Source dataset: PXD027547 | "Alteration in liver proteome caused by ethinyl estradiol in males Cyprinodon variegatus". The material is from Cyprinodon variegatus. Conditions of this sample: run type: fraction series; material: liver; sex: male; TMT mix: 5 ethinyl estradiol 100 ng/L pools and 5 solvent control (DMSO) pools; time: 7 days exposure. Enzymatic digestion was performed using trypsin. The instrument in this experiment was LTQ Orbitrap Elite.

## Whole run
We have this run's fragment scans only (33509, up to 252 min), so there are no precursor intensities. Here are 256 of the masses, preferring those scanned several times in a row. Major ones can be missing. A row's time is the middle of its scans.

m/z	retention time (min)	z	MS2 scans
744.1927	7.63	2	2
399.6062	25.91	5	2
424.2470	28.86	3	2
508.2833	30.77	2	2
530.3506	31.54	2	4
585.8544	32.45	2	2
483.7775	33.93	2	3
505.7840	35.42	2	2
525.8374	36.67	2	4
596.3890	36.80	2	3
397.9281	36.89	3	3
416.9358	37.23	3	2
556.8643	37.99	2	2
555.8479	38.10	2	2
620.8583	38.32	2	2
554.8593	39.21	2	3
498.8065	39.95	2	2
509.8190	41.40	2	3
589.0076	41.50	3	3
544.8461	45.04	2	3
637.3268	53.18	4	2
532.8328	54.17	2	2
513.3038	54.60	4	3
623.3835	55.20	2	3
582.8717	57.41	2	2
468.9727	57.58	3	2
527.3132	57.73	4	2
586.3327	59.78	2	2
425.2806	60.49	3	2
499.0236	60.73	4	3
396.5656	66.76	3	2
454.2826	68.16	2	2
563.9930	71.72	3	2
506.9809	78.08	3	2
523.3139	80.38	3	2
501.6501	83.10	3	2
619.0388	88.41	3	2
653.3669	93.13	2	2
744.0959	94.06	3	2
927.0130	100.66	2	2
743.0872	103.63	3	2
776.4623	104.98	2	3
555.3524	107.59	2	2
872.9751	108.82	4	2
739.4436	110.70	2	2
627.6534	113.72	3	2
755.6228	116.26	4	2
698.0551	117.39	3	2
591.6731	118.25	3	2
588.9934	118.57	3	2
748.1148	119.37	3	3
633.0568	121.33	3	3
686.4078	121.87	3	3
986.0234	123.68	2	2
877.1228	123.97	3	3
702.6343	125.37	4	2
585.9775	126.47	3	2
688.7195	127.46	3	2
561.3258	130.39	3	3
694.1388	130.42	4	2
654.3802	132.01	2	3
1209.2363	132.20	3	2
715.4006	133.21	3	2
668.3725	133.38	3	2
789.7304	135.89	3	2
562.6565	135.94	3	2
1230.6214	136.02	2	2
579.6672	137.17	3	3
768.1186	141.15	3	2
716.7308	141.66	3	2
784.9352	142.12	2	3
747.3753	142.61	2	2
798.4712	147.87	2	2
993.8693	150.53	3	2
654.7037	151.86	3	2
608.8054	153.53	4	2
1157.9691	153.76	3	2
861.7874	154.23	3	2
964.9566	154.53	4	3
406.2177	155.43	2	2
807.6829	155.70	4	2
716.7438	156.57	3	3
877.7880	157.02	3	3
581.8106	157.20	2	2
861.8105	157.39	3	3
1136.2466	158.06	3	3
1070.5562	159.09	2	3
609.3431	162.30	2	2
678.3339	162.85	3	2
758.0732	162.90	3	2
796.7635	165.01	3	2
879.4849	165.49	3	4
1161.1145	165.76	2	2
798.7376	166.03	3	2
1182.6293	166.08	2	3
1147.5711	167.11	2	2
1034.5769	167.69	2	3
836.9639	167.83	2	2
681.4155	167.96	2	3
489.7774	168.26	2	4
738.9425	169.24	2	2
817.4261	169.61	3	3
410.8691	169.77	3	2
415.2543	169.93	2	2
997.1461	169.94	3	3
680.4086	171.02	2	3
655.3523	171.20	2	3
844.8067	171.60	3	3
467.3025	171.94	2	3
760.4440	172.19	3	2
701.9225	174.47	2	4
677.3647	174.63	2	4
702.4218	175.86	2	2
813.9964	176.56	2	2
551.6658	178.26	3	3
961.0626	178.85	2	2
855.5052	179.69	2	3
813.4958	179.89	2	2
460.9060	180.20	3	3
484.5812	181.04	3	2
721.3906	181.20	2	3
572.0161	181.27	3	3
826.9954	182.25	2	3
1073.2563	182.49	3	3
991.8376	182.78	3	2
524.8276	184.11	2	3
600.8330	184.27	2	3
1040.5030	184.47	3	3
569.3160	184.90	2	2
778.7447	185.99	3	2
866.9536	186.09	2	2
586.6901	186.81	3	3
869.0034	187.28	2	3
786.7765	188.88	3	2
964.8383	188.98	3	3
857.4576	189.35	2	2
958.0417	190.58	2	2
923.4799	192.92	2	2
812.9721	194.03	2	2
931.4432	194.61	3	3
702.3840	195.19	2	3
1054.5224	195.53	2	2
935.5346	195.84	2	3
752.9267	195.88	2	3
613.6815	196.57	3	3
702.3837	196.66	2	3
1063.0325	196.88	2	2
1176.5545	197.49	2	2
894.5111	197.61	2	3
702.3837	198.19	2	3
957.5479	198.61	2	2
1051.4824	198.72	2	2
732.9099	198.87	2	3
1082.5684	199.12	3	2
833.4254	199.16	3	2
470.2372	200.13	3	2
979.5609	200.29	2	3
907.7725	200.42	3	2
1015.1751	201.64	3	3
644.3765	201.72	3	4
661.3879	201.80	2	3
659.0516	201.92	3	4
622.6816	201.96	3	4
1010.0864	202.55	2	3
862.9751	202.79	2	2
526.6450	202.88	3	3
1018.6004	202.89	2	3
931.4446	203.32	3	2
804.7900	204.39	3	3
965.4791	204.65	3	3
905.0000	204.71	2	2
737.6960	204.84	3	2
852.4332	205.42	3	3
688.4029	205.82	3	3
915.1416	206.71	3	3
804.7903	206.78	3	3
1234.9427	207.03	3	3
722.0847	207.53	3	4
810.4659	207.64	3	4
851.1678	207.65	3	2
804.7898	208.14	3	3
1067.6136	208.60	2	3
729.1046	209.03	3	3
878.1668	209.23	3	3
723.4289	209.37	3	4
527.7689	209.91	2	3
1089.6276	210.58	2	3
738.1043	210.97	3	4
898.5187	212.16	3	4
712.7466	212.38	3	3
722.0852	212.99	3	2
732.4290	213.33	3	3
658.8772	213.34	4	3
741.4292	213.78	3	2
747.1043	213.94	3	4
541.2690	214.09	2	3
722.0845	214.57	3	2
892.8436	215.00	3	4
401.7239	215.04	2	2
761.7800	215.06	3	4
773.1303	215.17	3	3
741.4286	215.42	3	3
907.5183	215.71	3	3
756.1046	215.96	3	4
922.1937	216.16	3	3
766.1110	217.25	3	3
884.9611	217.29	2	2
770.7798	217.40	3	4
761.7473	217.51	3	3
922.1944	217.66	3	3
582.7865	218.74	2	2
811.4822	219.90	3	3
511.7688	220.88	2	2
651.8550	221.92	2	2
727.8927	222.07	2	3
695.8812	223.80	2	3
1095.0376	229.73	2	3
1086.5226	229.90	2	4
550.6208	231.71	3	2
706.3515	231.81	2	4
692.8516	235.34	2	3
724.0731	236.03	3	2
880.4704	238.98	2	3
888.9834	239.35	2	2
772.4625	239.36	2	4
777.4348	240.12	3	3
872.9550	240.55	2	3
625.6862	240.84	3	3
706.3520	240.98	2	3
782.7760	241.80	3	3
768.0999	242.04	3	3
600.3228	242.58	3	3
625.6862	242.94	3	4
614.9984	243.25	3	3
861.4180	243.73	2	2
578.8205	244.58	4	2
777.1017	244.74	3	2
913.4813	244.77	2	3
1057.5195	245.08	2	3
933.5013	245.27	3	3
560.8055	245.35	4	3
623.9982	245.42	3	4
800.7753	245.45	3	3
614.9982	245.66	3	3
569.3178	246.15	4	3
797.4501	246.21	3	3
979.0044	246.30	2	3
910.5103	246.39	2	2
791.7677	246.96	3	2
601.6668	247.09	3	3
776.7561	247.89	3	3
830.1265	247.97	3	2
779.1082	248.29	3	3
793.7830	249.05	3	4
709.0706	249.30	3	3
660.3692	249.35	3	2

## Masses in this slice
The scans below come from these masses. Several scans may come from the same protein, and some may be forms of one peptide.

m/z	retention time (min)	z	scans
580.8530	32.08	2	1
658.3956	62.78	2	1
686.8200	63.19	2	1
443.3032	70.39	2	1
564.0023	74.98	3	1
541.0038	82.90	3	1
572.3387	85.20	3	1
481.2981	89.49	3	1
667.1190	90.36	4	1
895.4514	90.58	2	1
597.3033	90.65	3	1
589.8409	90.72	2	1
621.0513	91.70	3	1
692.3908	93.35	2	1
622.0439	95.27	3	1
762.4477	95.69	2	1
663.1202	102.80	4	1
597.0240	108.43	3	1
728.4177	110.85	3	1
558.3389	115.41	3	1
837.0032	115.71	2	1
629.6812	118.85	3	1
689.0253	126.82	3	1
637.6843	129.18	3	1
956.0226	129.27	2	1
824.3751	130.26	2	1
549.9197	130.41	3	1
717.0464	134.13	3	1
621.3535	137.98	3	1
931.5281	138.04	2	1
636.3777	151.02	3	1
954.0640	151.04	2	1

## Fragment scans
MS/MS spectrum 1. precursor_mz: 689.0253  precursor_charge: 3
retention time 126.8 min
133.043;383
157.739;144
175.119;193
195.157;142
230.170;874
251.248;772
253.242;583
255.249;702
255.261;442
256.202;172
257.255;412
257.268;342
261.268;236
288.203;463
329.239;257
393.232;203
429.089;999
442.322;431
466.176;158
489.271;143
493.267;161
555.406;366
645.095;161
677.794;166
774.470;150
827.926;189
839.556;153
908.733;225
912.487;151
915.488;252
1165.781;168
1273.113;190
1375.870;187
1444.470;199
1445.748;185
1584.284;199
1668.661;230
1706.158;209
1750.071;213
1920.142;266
Identified fragments: 133.04 [Imm-C(cam)] | 175.12 [y1] | 230.17 [tag ion] | 288.20 [y2] | 329.24 [b1] | 442.32 [b2] | 555.41 [b3] | 915.49 [y8]
Likeliest peptide: (+229.16)-VLLSC(+57.02)STC(+57.02)QVGVEDLR (highly likely, 90%)
From: Elastin microfibril interfacer 1b (A0A3Q2C848)

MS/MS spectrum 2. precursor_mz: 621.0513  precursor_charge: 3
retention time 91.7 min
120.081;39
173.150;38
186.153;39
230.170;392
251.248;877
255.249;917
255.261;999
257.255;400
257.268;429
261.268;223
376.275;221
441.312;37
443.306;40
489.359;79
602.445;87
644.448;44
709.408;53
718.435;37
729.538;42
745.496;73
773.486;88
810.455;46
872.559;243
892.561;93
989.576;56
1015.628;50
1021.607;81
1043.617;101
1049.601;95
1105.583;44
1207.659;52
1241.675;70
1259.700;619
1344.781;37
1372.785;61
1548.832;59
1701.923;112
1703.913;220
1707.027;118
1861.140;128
Identified fragments: 230.17 [tag ion] | 376.28 [y1] | 489.36 [y2] | 602.45 [y3] | 644.45 [b2] | 729.54 [a3] | 872.56 [b4] | 989.58 [y7] | 1015.63 [a6] | 1043.62 [b6] | 1241.68 [b8-H2O] | 1259.70 [b8] | 1344.78 [a9] | 1372.79 [b9] | 1861.14 [precursor]
Likeliest peptide: (+229.16)-GK(+229.16)LDGNTDLIK(+229.16) (almost certain, 99%)
From: Isocitrate dehydrogenase [NADP] (A0A3Q2DA04)
Another precursor seems to contribute: (+229.16)-K(+229.16)GEFETGFEK(+229.16) [z=3] - 709.41 [y4] | 773.49 [b3] | 810.46 [y5] | 1049.60 [b5]

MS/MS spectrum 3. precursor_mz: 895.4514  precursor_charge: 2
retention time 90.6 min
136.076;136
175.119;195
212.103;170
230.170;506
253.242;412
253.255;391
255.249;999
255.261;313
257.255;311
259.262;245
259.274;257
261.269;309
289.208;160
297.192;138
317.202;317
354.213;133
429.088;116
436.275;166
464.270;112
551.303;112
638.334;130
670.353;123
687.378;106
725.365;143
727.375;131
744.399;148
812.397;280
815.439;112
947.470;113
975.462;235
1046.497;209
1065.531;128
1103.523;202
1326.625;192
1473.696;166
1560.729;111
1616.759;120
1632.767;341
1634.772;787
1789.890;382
Identified fragments: 136.08 [Imm-Y] | 175.12 [y1] | 212.10 [internal-GPG] | 230.17 [tag ion] | 289.21 [a1] | 317.20 [b1] | 436.28 [a2] | 464.27 [b2] | 551.30 [b3] | 638.33 [b4] | 670.35 [y7-NH3] | 687.38 [y7] | 725.37 [b5] | 727.38 [y8-NH3] | 744.40 [y8] | 812.40 [b6] | 815.44 [y9] | 947.47 [a7] | 975.46 [b7] | 1046.50 [b8] | 1065.53 [y11] | 1103.52 [b9] | 1326.63 [y14] | 1473.70 [y15] | 1789.89 [precursor]
Likeliest peptide: (+229.16)-SFSSSSYAGPGGITSR (almost certain, 99%)
From: Keratin 8 (A0A3Q2DAH1) (or a close relative)

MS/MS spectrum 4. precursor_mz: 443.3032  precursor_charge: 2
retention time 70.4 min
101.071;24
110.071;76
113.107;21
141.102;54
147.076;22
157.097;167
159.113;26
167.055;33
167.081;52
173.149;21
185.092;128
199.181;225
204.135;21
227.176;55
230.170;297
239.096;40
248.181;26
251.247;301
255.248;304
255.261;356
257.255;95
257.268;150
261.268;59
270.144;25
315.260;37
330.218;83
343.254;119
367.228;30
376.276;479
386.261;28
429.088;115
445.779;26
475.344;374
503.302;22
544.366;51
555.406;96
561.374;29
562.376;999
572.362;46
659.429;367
Identified fragments: none
Likeliest peptide: unidentified

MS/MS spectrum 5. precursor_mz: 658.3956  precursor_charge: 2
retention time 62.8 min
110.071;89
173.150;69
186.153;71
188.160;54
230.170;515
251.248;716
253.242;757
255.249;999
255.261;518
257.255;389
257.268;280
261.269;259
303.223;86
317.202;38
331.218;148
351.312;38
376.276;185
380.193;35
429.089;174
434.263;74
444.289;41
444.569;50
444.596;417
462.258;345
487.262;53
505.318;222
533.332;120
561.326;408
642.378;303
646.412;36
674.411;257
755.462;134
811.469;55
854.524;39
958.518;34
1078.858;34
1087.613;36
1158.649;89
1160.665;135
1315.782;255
Identified fragments: 110.07 [Imm-H] | 230.17 [tag ion] | 303.22 [a1] | 331.22 [b1] | 376.28 [y1] | 380.19 [internal-IHE] | 434.26 [a2] | 462.26 [b2] | 505.32 [y2] | 533.33 [a3] | 561.33 [b3] | 642.38 [y3] | 646.41 [a4] | 674.41 [b4] | 755.46 [y4] | 811.47 [b5] | 854.52 [y5] | 1315.78 [precursor]
Likeliest peptide: (+229.16)-TMVIHEK(+229.16) (almost certain, 99%)
From: Superoxide dismutase [Cu-Zn] (A0A3Q2EED7)

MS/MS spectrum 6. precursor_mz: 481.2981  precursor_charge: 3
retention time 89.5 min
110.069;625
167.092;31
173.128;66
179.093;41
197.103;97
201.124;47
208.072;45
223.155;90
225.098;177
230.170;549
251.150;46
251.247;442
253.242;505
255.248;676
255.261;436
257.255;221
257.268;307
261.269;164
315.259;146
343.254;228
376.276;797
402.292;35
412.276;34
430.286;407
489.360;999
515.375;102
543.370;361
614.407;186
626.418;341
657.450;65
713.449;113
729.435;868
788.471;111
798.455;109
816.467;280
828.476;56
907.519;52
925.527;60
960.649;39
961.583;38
Identified fragments: 110.07 [Imm-H] | 173.13 [internal-SL-CO] | 197.10 [internal-SH-CO] | 201.12 [internal-SL] | 223.16 [internal-HL-CO] | 225.10 [internal-SH] | 230.17 [tag ion] | 251.15 [internal-HL] | 315.26 [a1] | 343.25 [b1] | 376.28 [y1] | 402.29 [a2] | 412.28 [b2-H2O] | 430.29 [b2] | 489.36 [y2] | 515.38 [a3] | 543.37 [b3] | 614.41 [b4] | 626.42 [y3] | 713.45 [y4] | 729.44 [b5] | 788.47 [a6] | 798.46 [b6-H2O] | 816.47 [b6] | 828.48 [y5]
Likeliest peptide: (+229.16)-ISLADSHLK(+229.16) (almost certain, 99%)
From: Superoxide dismutase [Cu-Zn] (A0A3Q2EED7)

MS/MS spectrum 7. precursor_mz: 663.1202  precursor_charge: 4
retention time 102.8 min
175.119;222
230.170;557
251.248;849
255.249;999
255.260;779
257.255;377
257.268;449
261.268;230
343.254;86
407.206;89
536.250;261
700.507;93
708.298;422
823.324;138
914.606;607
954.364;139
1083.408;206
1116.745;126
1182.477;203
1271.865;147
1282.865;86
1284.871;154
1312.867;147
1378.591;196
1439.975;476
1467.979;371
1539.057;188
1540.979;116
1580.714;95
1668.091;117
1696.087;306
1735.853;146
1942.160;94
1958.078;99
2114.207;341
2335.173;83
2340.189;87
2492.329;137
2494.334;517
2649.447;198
Identified fragments: 175.12 [y1] | 230.17 [tag ion] | 343.25 [b1] | 407.21 [y3] | 536.25 [y4] | 700.51 [b2] | 708.30 [y6] | 823.32 [y7] | 914.61 [b4] | 954.36 [y8] | 1083.41 [y9] | 1182.48 [y10] | 1271.87 [b5] | 1378.59 [y12] | 1467.98 [b7] | 1668.09 [a9] | 1696.09 [b9] | 1735.85 [y13] | 1942.16 [b11] | 2114.21 [b13] | 2649.45 [precursor]
Likeliest peptide: (+229.16)-IK(+229.16)VDK(+229.16)PVVEMDGDEMTR (almost certain, 99%)
From: Isocitrate dehydrogenase [NADP] (A0A3Q2DA04)

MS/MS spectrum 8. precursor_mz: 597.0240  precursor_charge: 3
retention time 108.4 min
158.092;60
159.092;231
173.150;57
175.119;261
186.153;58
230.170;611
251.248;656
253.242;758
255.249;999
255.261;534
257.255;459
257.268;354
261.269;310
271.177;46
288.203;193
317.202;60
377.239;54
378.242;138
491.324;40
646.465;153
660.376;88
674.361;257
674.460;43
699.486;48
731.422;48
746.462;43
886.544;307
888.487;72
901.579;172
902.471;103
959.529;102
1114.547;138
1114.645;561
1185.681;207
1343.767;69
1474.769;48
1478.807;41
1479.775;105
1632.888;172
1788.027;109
Identified fragments: 158.09 [y1-NH3] | 175.12 [y1] | 230.17 [tag ion] | 660.38 [b4] | 888.49 [b6] | 901.58 [y6] | 959.53 [b7]
Likeliest peptide: (+229.16)-LTSEIDAIK(+229.16)GQR (highly likely, 90%)
From: Keratin 8 (A0A3Q2DAH1) (or a close relative)

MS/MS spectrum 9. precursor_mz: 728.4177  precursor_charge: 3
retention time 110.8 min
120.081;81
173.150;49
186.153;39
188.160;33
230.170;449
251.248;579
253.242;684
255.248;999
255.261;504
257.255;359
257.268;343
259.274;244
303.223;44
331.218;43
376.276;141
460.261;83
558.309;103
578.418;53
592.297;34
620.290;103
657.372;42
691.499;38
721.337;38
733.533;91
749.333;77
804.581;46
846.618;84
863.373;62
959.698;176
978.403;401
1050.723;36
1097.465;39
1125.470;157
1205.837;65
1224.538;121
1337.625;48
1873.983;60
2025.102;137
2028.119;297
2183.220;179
Identified fragments: 120.08 [Imm-F] | 230.17 [tag ion] | 303.22 [a1] | 331.22 [b1] | 376.28 [y1] | 460.26 [b2] | 592.30 [a3] | 620.29 [b3] | 721.34 [a4] | 733.53 [y2] | 749.33 [b4] | 846.62 [y3] | 863.37 [b5] | 959.70 [y4] | 978.40 [b6] | 1125.47 [b7] | 1205.84 [y6] | 1224.54 [b8] | 1337.63 [b9] | 2183.22 [precursor]
Likeliest peptide: (+229.16)-TEC(+57.02)ENDFVLIK(+229.16)K(+229.16) (almost certain, 99%)
From: Keratin 8 (A0A3Q2DAH1) (or a close relative)

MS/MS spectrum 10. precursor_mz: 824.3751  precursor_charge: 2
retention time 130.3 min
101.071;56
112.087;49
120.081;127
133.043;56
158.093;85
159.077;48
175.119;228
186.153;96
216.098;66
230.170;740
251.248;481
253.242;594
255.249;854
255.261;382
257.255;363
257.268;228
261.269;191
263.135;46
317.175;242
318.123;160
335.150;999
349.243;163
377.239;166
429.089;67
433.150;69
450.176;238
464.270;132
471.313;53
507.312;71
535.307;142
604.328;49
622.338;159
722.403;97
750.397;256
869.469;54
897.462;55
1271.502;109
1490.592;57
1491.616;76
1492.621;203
Identified fragments: 101.07 [Imm-Q] | 112.09 [Imm-R-NH3] | 120.08 [Imm-F] | 133.04 [Imm-C(cam)] | 158.09 [y1-NH3] | 175.12 [y1] | 230.17 [tag ion] | 318.12 [y2-NH3] | 335.15 [y2] | 349.24 [a1] | 377.24 [b1] | 433.15 [y3-NH3] | 450.18 [y3] | 464.27 [b2] | 507.31 [a3] | 535.31 [b3] | 604.33 [b4-H2O] | 622.34 [b4] | 722.40 [a5] | 750.40 [b5] | 869.47 [a6] | 897.46 [b6] | 1271.50 [y10]
Likeliest peptide: (+229.16)-FSASQFWDDC(+57.02)R (almost certain, 99%)
From: Long-chain-fatty-acid--CoA ligase (A0A3Q2E8G2)

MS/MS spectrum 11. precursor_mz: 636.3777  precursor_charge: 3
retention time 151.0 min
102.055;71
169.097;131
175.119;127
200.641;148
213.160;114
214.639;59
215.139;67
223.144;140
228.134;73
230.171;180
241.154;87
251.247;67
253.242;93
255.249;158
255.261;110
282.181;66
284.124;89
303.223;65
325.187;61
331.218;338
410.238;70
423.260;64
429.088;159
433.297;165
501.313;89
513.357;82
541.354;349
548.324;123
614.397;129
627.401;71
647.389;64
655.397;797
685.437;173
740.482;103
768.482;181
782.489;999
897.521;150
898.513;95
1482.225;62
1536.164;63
Identified fragments: 102.06 [Imm-E] | 169.10 [internal-PA] | 175.12 [y1] | 228.13 [internal-LN] | 230.17 [tag ion] | 282.18 [internal-PAI] | 284.12 [internal-DPA] | 303.22 [a1] | 325.19 [internal-PLN] | 331.22 [b1] | 410.24 [internal-PAIQ] | 501.31 [y4] | 513.36 [a3] | 541.35 [b3] | 614.40 [y5] | 627.40 [a4] | 655.40 [b4] | 685.44 [y6] | 740.48 [a5] | 768.48 [b5] | 782.49 [y7] | 897.52 [b6]
Likeliest peptide: (+229.16)-TPLNLEIDPAIQVVR (almost certain, 99%)
From: Keratin 8 (A0A3Q2DAH1) (or a close relative)

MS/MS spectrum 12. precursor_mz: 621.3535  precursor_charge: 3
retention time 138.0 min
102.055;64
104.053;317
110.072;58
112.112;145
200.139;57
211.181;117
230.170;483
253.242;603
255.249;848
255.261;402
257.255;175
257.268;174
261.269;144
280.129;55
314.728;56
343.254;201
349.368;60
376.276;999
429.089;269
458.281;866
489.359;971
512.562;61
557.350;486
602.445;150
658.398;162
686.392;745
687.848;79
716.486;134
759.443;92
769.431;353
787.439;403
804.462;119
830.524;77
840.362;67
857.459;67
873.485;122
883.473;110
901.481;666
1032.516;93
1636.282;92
Identified fragments: 102.06 [Imm-E] | 104.05 [Imm-M] | 230.17 [tag ion] | 343.25 [b1] | 376.28 [y1] | 458.28 [b2] | 489.36 [y2] | 557.35 [b3] | 602.45 [y3] | 658.40 [a4] | 686.39 [b4] | 716.49 [y4] | 759.44 [a5] | 769.43 [b5-H2O] | 787.44 [b5] | 830.52 [y5] | 873.49 [a6] | 883.47 [b6-H2O] | 901.48 [b6] | 1032.52 [b7]
Likeliest peptide: (+229.16)-LDVETNMNNLIK(+229.16) (almost certain, 99%)
From: Factor XIIa inhibitor-like (A0A3Q2CRW5)

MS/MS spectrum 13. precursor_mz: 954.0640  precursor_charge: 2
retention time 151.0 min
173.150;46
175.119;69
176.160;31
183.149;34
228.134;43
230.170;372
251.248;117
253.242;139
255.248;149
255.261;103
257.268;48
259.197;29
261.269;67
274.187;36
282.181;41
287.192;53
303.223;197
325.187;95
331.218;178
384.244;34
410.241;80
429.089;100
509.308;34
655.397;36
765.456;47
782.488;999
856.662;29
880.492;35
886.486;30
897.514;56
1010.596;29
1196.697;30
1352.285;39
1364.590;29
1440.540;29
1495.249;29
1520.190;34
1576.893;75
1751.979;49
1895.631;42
The same neutral mass as scan 11, at another charge and at about the same time. Shared peaks include scan 11's b1, b4, b6, y1 and y7.
Identified fragments: 175.12 [y1] | 228.13 [internal-LN] | 230.17 [tag ion] | 274.19 [y2] | 282.18 [internal-PAI] | 303.22 [a1] | 325.19 [internal-PLN] | 331.22 [b1] | 410.24 [internal-PAIQ] | 509.31 [internal-PAIQV] | 655.40 [b4] | 765.46 [y7-NH3] | 782.49 [y7] | 880.49 [b6-NH3] | 897.51 [b6] | 1010.60 [b7] | 1576.89 [y14]
Likeliest peptide: (+229.16)-TPLNLEIDPAIQVVR (almost certain, 99%)
From: Keratin 8 (A0A3Q2DAH1) (or a close relative)

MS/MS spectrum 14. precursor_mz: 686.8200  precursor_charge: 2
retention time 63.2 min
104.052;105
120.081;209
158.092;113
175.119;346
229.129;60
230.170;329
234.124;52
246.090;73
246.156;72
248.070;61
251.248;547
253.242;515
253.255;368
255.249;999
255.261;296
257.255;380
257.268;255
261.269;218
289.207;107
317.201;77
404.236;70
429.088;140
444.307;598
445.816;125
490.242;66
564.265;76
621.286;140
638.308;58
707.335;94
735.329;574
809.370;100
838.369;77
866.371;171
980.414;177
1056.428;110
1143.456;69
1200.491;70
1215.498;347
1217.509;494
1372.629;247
Identified fragments: 104.05 [Imm-M] | 120.08 [Imm-F] | 158.09 [y1-NH3] | 175.12 [y1] | 229.13 [y2-NH3] | 230.17 [tag ion] | 246.16 [y2] | 289.21 [a1] | 317.20 [b1] | 404.24 [b2] | 490.24 [y4-NH3] | 564.27 [b3] | 621.29 [b4] | 638.31 [y5] | 707.34 [a5] | 735.33 [b5] | 809.37 [y7] | 838.37 [a6] | 866.37 [b6] | 980.41 [b7] | 1056.43 [y9] | 1372.63 [precursor]
Likeliest peptide: (+229.16)-SSC(+57.02)GNMNFAR (almost certain, 99%)
From: RNA-binding protein FUS-like (A0A3Q2FN76)

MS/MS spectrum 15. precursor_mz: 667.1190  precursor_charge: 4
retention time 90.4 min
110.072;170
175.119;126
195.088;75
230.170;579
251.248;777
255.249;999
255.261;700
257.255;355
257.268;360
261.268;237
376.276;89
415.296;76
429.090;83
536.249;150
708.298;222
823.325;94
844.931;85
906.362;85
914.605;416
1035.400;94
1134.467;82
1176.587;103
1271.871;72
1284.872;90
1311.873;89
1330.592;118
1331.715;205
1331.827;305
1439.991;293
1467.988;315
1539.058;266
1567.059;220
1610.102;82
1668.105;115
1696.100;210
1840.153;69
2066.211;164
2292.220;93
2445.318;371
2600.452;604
Compared with scan 7, this peptide measures about 16.00 Da heavier. Recurring here: scan 7's b4, b5, b7, b9, y1, y4, y6 and y7.
Identified fragments: 175.12 [y1] | 230.17 [tag ion] | 536.25 [y4] | 708.30 [y6] | 823.33 [y7] | 906.36 [y8-CH4SO] | 914.61 [b4] | 1035.40 [y9-CH4SO] | 1134.47 [y10-CH4SO] | 1271.87 [b5] | 1330.59 [y12-CH4SO] | 1439.99 [a7] | 1467.99 [b7] | 1539.06 [a8] | 1567.06 [b8] | 1668.11 [a9] | 1696.10 [b9] | 2066.21 [b13-CH4SO]
Likeliest peptide: (+229.16)-IK(+229.16)VDK(+229.16)PVVEM(+15.99)DGDEMTR (almost certain, 99%)
From: Isocitrate dehydrogenase [NADP] (A0A3Q2DA04)

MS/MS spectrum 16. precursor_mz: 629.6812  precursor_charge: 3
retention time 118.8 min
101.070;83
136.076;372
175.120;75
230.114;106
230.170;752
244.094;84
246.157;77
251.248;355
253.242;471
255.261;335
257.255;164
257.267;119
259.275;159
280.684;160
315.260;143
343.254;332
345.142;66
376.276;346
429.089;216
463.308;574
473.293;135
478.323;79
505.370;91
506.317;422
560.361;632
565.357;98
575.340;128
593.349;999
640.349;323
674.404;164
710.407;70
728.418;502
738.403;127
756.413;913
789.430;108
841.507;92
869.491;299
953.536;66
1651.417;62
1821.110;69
Identified fragments: 101.07 [Imm-Q] | 136.08 [Imm-Y] | 230.11 [internal-TQ] | 230.17 [tag ion] | 244.09 [internal-QD] | 280.68 [y3 2+] | 315.26 [a1] | 343.25 [b1] | 345.14 [internal-TQD] | 376.28 [y1] | 463.31 [y2] | 478.32 [a2] | 506.32 [b2] | 560.36 [y3] | 565.36 [a3] | 575.34 [b3-H2O] | 593.35 [b3] | 674.40 [y4] | 728.42 [a4] | 738.40 [b4-H2O] | 756.41 [b4] | 789.43 [y5] | 841.51 [a5] | 869.49 [b5]
Likeliest peptide: (+229.16)-LYSYITQDNPSK(+229.16) (almost certain, 99%)
From: Factor XIIa inhibitor-like (A0A3Q2CRW5)

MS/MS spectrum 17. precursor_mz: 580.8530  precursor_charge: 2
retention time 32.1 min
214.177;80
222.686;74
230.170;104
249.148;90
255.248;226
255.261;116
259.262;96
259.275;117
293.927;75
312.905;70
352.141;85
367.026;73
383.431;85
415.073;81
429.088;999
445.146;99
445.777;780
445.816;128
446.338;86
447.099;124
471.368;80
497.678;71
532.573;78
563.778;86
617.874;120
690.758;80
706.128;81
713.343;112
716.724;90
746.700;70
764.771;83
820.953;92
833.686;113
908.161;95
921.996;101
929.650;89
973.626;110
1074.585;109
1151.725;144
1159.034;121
Identified fragments: none
Likeliest peptide: unassigned

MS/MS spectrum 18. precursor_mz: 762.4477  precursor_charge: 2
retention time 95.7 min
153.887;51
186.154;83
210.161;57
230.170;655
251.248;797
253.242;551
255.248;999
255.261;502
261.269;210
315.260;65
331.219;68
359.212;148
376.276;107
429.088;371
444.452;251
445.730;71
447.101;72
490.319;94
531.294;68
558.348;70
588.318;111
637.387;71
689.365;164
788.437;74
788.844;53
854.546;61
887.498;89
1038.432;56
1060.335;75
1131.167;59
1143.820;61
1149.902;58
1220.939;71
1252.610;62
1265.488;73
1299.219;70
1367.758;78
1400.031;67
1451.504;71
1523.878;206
Identified fragments: 230.17 [tag ion] | 331.22 [a1] | 359.21 [b1] | 376.28 [y1] | 490.32 [y2] | 531.29 [b3] | 588.32 [b4] | 637.39 [y3] | 689.37 [b5] | 788.44 [b6] | 887.50 [b7] | 1523.88 [precursor]
Likeliest peptide: (+229.16)-ETAGTVVFNK(+229.16) (highly likely, 90%)
From: Elastin microfibril interfacer 1b (A0A3Q2C848)

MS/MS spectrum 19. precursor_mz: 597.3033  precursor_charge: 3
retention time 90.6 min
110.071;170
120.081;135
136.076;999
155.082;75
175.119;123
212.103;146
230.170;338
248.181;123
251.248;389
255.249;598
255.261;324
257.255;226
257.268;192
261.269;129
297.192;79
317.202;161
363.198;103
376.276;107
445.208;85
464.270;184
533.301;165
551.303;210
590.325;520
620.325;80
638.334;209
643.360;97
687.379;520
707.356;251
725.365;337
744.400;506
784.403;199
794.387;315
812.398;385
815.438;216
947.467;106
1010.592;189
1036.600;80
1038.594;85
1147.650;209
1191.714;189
The same neutral mass as scan 3, at another charge and at about the same time. Shared peaks include that scan's b3, b4, b5, b6, y1, y7, y8 and y9.
Identified fragments: 120.08 [Imm-F] | 136.08 [Imm-Y] | 155.08 [internal-GP] | 175.12 [y1] | 212.10 [internal-GPG] | 230.17 [tag ion] | 317.20 [b1] | 363.20 [y3] | 464.27 [b2] | 533.30 [y5] | 551.30 [b3] | 590.33 [y6] | 620.33 [b4-H2O] | 638.33 [b4] | 687.38 [y7] | 707.36 [b5-H2O] | 725.37 [b5] | 744.40 [y8] | 784.40 [a6] | 794.39 [b6-H2O] | 812.40 [b6] | 815.44 [y9]
Likeliest peptide: (+229.16)-SFSSSSYAGPGGITSR (almost certain, 99%)
From: Keratin 8 (A0A3Q2DAH1) (or a close relative)

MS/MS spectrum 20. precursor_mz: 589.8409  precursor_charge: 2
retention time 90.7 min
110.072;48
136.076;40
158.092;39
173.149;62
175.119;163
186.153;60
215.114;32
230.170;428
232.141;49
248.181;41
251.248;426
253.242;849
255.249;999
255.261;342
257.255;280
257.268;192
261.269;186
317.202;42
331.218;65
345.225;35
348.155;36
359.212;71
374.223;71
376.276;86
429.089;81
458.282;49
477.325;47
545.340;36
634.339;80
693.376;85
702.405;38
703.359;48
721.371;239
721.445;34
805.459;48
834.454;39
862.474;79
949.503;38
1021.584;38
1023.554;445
Identified fragments: 136.08 [Imm-Y] | 158.09 [y1-NH3] | 175.12 [y1] | 215.11 [y2-NH3] | 230.17 [tag ion] | 232.14 [y2] | 317.20 [b1] | 345.23 [y3] | 374.22 [b2] | 545.34 [y5] | 634.34 [b4] | 693.38 [a5] | 703.36 [b5-H2O] | 721.37 [b5] | 805.46 [y7] | 834.45 [b6] | 862.47 [y8]
Likeliest peptide: (+229.16)-SGPYSIIGR (almost certain, 99%)
From: Superoxide dismutase [Cu-Zn] (A0A3Q2EED7)

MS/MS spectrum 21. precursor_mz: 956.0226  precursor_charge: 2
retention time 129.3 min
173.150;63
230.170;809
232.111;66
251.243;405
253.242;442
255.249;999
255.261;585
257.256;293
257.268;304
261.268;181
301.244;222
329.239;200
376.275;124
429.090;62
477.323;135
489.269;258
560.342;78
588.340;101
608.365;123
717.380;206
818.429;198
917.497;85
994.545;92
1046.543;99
Identified fragments: 230.17 [tag ion] | 301.24 [a1] | 329.24 [b1] | 376.28 [y1] | 477.32 [y2] | 489.27 [b2] | 560.34 [a3] | 588.34 [b3] | 608.37 [y3] | 717.38 [b4] | 818.43 [b5] | 917.50 [b6] | 994.55 [y7] | 1046.54 [b7]
Likeliest peptide: (+229.16)-VC(+57.02)VETVESGLMTK(+229.16) (almost certain, 99%)
From: Isocitrate dehydrogenase [NADP] (A0A3Q2DA04)

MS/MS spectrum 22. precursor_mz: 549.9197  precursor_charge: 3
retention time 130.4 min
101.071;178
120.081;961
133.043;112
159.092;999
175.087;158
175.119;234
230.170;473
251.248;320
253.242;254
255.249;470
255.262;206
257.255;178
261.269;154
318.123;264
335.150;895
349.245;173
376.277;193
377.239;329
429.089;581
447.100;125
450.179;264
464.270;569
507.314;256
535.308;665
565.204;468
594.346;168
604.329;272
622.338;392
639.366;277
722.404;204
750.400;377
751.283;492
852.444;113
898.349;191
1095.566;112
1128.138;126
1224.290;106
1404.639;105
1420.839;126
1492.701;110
Same neutral mass as scan 10, in a different charge state and at about the same time. The peaks in common include that scan's b1, b2, b3, b4, b5, y1, y2 and y3.
Identified fragments: 101.07 [Imm-Q] | 120.08 [Imm-F] | 133.04 [Imm-C(cam)] | 159.09 [Imm-W] | 175.12 [y1] | 230.17 [tag ion] | 318.12 [y2-NH3] | 335.15 [y2] | 349.25 [a1] | 377.24 [b1] | 450.18 [y3] | 464.27 [b2] | 507.31 [a3] | 535.31 [b3] | 565.20 [y4] | 594.35 [a4] | 604.33 [b4-H2O] | 622.34 [b4] | 722.40 [a5] | 750.40 [b5] | 751.28 [y5] | 898.35 [y6]
Likeliest peptide: (+229.16)-FSASQFWDDC(+57.02)R (almost certain, 99%)
From: Long-chain-fatty-acid--CoA ligase (A0A3Q2E8G2)

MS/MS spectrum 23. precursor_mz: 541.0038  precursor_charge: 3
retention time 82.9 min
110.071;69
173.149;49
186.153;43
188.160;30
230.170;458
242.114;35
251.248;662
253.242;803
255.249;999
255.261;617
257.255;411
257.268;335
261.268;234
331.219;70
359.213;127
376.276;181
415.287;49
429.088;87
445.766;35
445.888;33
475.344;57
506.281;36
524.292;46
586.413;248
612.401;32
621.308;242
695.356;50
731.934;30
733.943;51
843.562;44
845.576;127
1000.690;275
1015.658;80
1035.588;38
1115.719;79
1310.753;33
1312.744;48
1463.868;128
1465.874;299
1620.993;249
Identified fragments: 230.17 [tag ion] | 331.22 [a1] | 359.21 [b1] | 376.28 [y1] | 506.28 [b2] | 586.41 [y3] | 621.31 [b3] | 1000.69 [y5] | 1035.59 [b5] | 1115.72 [y6] | 1620.99 [precursor]
Likeliest peptide: (+229.16)-EFN(+0.98)GK(+229.16)PIK(+229.16) (almost certain, 99%)
From: RNA-binding protein FUS-like (A0A3Q2FN76)

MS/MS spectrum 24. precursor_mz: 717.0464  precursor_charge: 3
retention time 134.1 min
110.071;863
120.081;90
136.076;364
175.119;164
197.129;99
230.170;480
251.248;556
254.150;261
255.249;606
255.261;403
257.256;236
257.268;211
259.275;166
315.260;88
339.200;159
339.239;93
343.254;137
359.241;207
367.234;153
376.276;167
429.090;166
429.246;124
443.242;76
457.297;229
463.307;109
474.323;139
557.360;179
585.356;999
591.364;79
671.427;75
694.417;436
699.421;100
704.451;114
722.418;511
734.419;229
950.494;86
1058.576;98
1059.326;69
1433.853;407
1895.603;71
Identified fragments: 110.07 [Imm-H] | 120.08 [Imm-F] | 136.08 [Imm-Y] | 175.12 [y1] | 230.17 [tag ion] | 315.26 [a1] | 343.25 [b1] | 359.24 [y3] | 443.24 [b5 2+] | 457.30 [b2] | 557.36 [a3] | 585.36 [b3] | 694.42 [a4] | 722.42 [b4] | 734.42 [y6] | 950.49 [y8]
Likeliest peptide: (+229.16)-LNQHYVNTTDFLDAIR (almost certain, 99%)
From: Isocitrate dehydrogenase [NADP] (A0A3Q2DA04)

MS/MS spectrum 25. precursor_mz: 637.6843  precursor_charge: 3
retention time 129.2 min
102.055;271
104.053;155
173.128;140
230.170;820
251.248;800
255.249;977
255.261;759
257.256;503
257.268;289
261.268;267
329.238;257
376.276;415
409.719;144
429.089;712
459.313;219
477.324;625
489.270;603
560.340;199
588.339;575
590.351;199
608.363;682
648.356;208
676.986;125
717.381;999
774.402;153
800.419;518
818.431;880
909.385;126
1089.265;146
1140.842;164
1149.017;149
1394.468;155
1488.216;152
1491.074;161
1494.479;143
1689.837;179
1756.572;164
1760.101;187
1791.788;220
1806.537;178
The same neutral mass as scan 21, at another charge and at about the same time. Recurring here: that scan's b1, b2, b3, b4, b5, y1, y2 and y3.
Identified fragments: 102.06 [Imm-E] | 104.05 [Imm-M] | 230.17 [tag ion] | 329.24 [b1] | 376.28 [y1] | 459.31 [y2-H2O] | 477.32 [y2] | 489.27 [b2] | 560.34 [a3] | 588.34 [b3] | 590.35 [y3-H2O] | 608.36 [y3] | 717.38 [b4] | 800.42 [b5-H2O] | 818.43 [b5]
Likeliest peptide: (+229.16)-VC(+57.02)VETVESGLMTK(+229.16) (almost certain, 99%)
From: Isocitrate dehydrogenase [NADP] (A0A3Q2DA04)

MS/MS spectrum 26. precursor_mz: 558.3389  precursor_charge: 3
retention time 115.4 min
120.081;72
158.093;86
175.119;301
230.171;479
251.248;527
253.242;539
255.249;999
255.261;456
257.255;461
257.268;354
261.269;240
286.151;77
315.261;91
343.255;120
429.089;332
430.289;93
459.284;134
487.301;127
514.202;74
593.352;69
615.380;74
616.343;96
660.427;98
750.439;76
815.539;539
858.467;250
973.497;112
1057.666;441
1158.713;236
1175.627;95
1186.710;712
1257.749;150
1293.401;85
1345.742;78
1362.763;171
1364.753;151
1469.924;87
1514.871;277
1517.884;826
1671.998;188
Identified fragments: 158.09 [y1-NH3] | 175.12 [y1] | 230.17 [tag ion] | 286.15 [y2-NH3] | 315.26 [a1] | 343.26 [b1] | 487.30 [y4] | 616.34 [y5] | 815.54 [b3] | 858.47 [y7] | 973.50 [y8] | 1057.67 [b5] | 1158.71 [a6] | 1186.71 [b6] | 1257.75 [b7]
Likeliest peptide: (+229.16)-IK(+229.16)DLEEALQR (almost certain, 99%)
From: Keratin 8 (A0A3Q2DAH1) (or a close relative)

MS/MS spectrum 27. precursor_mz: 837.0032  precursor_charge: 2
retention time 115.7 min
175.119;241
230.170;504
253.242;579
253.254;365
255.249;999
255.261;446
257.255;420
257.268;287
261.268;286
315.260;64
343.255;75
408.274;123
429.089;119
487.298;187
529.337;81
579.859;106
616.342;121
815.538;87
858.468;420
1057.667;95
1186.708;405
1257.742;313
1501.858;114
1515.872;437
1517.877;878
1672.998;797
The same neutral mass as scan 26, at another charge and at about the same time. Shared peaks include scan 26's b3, b5, b6, b7, y1, y4, y5 and y7.
Identified fragments: 175.12 [y1] | 230.17 [tag ion] | 315.26 [a1] | 343.26 [b1] | 487.30 [y4] | 529.34 [b5 2+] | 616.34 [y5] | 815.54 [b3] | 858.47 [y7] | 1057.67 [b5] | 1186.71 [b6] | 1257.74 [b7] | 1673.00 [precursor]
Likeliest peptide: (+229.16)-IK(+229.16)DLEEALQR (almost certain, 99%)
From: Keratin 8 (A0A3Q2DAH1) (or a close relative)

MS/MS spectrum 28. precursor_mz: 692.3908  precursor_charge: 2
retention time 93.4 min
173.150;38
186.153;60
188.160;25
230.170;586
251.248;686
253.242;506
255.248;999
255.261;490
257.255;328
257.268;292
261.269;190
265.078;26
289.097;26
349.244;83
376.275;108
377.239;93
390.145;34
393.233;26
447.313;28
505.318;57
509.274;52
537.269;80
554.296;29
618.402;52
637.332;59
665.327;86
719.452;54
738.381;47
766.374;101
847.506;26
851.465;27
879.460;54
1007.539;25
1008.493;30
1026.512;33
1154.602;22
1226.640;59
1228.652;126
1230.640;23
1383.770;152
Identified fragments: 230.17 [tag ion] | 349.24 [a1] | 376.28 [y1] | 377.24 [b1] | 505.32 [y2] | 509.27 [a2] | 537.27 [b2] | 618.40 [y3] | 637.33 [a3] | 665.33 [b3] | 719.45 [y4] | 738.38 [a4] | 766.37 [b4] | 847.51 [y5] | 851.47 [a5] | 879.46 [b5] | 1007.54 [y6] | 1008.49 [b6] | 1383.77 [precursor]
Likeliest peptide: (+229.16)-FC(+57.02)QTLEK(+229.16) (almost certain, 99%)
From: Isocitrate dehydrogenase [NADP] (A0A3Q2DA04)

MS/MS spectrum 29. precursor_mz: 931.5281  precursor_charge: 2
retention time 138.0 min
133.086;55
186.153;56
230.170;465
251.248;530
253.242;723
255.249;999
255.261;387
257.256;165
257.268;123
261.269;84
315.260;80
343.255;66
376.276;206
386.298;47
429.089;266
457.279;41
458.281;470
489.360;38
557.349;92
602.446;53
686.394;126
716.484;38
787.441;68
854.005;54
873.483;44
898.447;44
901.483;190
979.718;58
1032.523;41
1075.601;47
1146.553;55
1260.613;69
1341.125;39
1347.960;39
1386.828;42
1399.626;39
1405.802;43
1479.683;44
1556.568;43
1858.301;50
The same neutral mass as scan 12, in a different charge state and at about the same time. The peaks in common include scan 12's b4, b5, b6, b7, y1, y2, y3 and y4.
Identified fragments: 230.17 [tag ion] | 315.26 [a1] | 343.26 [b1] | 376.28 [y1] | 458.28 [b2] | 489.36 [y2] | 557.35 [b3] | 602.45 [y3] | 686.39 [b4] | 716.48 [y4] | 787.44 [b5] | 873.48 [a6] | 901.48 [b6] | 1032.52 [b7] | 1260.61 [b9]
Likeliest peptide: (+229.16)-LDVETNMNNLIK(+229.16) (almost certain, 99%)
From: Factor XIIa inhibitor-like (A0A3Q2CRW5)

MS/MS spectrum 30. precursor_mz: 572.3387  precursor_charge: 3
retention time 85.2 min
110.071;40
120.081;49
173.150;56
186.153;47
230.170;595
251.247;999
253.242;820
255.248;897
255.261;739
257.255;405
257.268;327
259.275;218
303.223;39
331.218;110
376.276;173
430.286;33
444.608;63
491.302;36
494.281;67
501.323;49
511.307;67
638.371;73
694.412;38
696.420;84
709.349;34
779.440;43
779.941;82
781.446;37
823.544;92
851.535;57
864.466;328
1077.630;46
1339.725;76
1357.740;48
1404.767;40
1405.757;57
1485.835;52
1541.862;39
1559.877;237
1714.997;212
Identified fragments: 120.08 [Imm-F] | 230.17 [tag ion] | 303.22 [a1] | 331.22 [b1] | 376.28 [y1] | 491.30 [y2] | 494.28 [b2] | 638.37 [y3] | 823.54 [a3] | 851.54 [b3] | 864.47 [y5] | 1077.63 [b5] | 1339.73 [b7] | 1715.00 [precursor]
Likeliest peptide: (+229.16)-TYK(+229.16)PEFDK(+229.16) (almost certain, 99%)
From: Isocitrate dehydrogenase [NADP] (A0A3Q2DA04)

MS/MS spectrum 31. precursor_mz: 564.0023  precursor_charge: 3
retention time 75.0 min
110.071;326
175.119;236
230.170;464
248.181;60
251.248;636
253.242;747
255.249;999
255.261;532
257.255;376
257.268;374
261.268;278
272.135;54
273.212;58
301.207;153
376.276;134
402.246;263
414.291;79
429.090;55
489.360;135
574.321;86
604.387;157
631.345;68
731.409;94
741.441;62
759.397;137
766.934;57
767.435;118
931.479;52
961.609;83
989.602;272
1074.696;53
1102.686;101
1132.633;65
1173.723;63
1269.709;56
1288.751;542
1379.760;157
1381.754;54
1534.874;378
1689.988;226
Identified fragments: 175.12 [y1] | 230.17 [tag ion] | 272.14 [y2-NH3] | 273.21 [a1] | 301.21 [b1] | 402.25 [y3] | 931.48 [y8] | 961.61 [a5] | 989.60 [b5] | 1074.70 [a6] | 1102.69 [b6] | 1173.72 [b7] | 1288.75 [b8] | 1689.99 [precursor]
Likeliest peptide: (+229.16)-ATK(+229.16)TEIADLNR (almost certain, 99%)
From: Keratin 8 (A0A3Q2DAH1) (or a close relative)

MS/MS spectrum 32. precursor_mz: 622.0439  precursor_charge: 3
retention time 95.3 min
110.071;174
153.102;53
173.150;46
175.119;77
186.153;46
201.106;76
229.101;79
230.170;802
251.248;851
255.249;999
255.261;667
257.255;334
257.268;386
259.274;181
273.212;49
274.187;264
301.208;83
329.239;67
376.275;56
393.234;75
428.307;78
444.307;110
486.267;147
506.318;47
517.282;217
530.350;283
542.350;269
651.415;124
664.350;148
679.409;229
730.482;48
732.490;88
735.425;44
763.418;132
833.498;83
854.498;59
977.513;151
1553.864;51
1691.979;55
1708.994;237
Identified fragments: 230.17 [tag ion] | 273.21 [a1] | 301.21 [b1] | 376.28 [y1] | 444.31 [y4 2+] | 517.28 [b3] | 530.35 [y3] | 542.35 [y6-H2O 2+] | 664.35 [b4] | 735.43 [a5] | 763.42 [b5] | 977.51 [b7]
Likeliest peptide: (+229.16)-ATDFVVDK(+229.16)PGK(+229.16) (almost certain, 99%)
From: Isocitrate dehydrogenase [NADP] (A0A3Q2DA04)

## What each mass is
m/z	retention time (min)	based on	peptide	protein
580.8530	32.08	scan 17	no label	-
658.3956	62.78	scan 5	(+229.16)-TMVIHEK(+229.16)	Superoxide dismutase [Cu-Zn] (A0A3Q2EED7)
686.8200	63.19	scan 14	(+229.16)-SSC(+57.02)GNMNFAR	RNA-binding protein FUS-like (A0A3Q2FN76)
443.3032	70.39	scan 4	no label	-
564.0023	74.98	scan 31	(+229.16)-ATK(+229.16)TEIADLNR	Keratin 8 (A0A3Q2DAH1) (or a close relative)
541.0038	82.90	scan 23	(+229.16)-EFN(+0.98)GK(+229.16)PIK(+229.16)	RNA-binding protein FUS-like (A0A3Q2FN76)
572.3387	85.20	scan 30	(+229.16)-TYK(+229.16)PEFDK(+229.16)	Isocitrate dehydrogenase [NADP] (A0A3Q2DA04)
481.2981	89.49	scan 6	(+229.16)-ISLADSHLK(+229.16)	Superoxide dismutase [Cu-Zn] (A0A3Q2EED7)
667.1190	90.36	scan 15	(+229.16)-IK(+229.16)VDK(+229.16)PVVEM(+15.99)DGDEMTR	Isocitrate dehydrogenase [NADP] (A0A3Q2DA04)
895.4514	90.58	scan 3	(+229.16)-SFSSSSYAGPGGITSR	Keratin 8 (A0A3Q2DAH1) (or a close relative)
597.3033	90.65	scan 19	(+229.16)-SFSSSSYAGPGGITSR	Keratin 8 (A0A3Q2DAH1) (or a close relative)
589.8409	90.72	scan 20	(+229.16)-SGPYSIIGR	Superoxide dismutase [Cu-Zn] (A0A3Q2EED7)
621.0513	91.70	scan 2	(+229.16)-GK(+229.16)LDGNTDLIK(+229.16)	Isocitrate dehydrogenase [NADP] (A0A3Q2DA04)
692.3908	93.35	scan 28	(+229.16)-FC(+57.02)QTLEK(+229.16)	Isocitrate dehydrogenase [NADP] (A0A3Q2DA04)
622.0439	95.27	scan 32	(+229.16)-ATDFVVDK(+229.16)PGK(+229.16)	Isocitrate dehydrogenase [NADP] (A0A3Q2DA04)
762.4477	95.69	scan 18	(+229.16)-ETAGTVVFNK(+229.16)	Elastin microfibril interfacer 1b (A0A3Q2C848)
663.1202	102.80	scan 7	(+229.16)-IK(+229.16)VDK(+229.16)PVVEMDGDEMTR	Isocitrate dehydrogenase [NADP] (A0A3Q2DA04)
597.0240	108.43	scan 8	(+229.16)-LTSEIDAIK(+229.16)GQR	Keratin 8 (A0A3Q2DAH1) (or a close relative)
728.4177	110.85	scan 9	(+229.16)-TEC(+57.02)ENDFVLIK(+229.16)K(+229.16)	Keratin 8 (A0A3Q2DAH1) (or a close relative)
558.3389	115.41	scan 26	(+229.16)-IK(+229.16)DLEEALQR	Keratin 8 (A0A3Q2DAH1) (or a close relative)
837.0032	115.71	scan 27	(+229.16)-IK(+229.16)DLEEALQR	Keratin 8 (A0A3Q2DAH1) (or a close relative)
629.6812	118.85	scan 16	(+229.16)-LYSYITQDNPSK(+229.16)	Factor XIIa inhibitor-like (A0A3Q2CRW5)
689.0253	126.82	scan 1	(+229.16)-VLLSC(+57.02)STC(+57.02)QVGVEDLR	Elastin microfibril interfacer 1b (A0A3Q2C848)
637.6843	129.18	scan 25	(+229.16)-VC(+57.02)VETVESGLMTK(+229.16)	Isocitrate dehydrogenase [NADP] (A0A3Q2DA04)
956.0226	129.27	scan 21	(+229.16)-VC(+57.02)VETVESGLMTK(+229.16)	Isocitrate dehydrogenase [NADP] (A0A3Q2DA04)
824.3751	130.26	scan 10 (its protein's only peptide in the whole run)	(+229.16)-FSASQFWDDC(+57.02)R	Long-chain-fatty-acid--CoA ligase (A0A3Q2E8G2) (rests on one peptide)
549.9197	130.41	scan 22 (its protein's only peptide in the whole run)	(+229.16)-FSASQFWDDC(+57.02)R	Long-chain-fatty-acid--CoA ligase (A0A3Q2E8G2) (rests on one peptide)
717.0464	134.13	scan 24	(+229.16)-LNQHYVNTTDFLDAIR	Isocitrate dehydrogenase [NADP] (A0A3Q2DA04)
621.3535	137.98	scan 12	(+229.16)-LDVETNMNNLIK(+229.16)	Factor XIIa inhibitor-like (A0A3Q2CRW5)
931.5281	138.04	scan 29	(+229.16)-LDVETNMNNLIK(+229.16)	Factor XIIa inhibitor-like (A0A3Q2CRW5)
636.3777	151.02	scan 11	(+229.16)-TPLNLEIDPAIQVVR	Keratin 8 (A0A3Q2DAH1) (or a close relative)
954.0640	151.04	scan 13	(+229.16)-TPLNLEIDPAIQVVR	Keratin 8 (A0A3Q2DAH1) (or a close relative)

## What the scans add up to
- Scans 1 and 18: 2 peptides of Elastin microfibril interfacer 1b (A0A3Q2C848). These scans cover residues 139-154 and 742-751 of its 871 residues.
- Scans 2, 7, 15, 21, 24, 25, 28, 30 and 32: 7 peptides of Isocitrate dehydrogenase [NADP] (A0A3Q2DA04). These scans cover residues 46-62, 183-193, 275-282, 385-415 and 429-444 of its 453 residues.
- Scans 3, 8, 9, 11, 13, 19, 26, 27 and 31: 6 peptides of Keratin 8 (A0A3Q2DAH1). These scans cover residues 18-33, 99-113, 212-223, 327-337, 342-353 and 378-387 of its 521 residues.
- Scans 5, 6 and 20: 3 peptides of Superoxide dismutase [Cu-Zn] (A0A3Q2EED7). These scans cover residues 98-106 and 108-123 of its 154 residues.
- Scans 12, 16 and 29: 2 peptides of Factor XIIa inhibitor-like (A0A3Q2CRW5). These scans cover residues 250-261 and 503-514 of its 598 residues.
- Scans 14 and 23: 2 peptides of RNA-binding protein FUS-like (A0A3Q2FN76). These scans cover residues 302-309 and 356-365 of its 478 residues.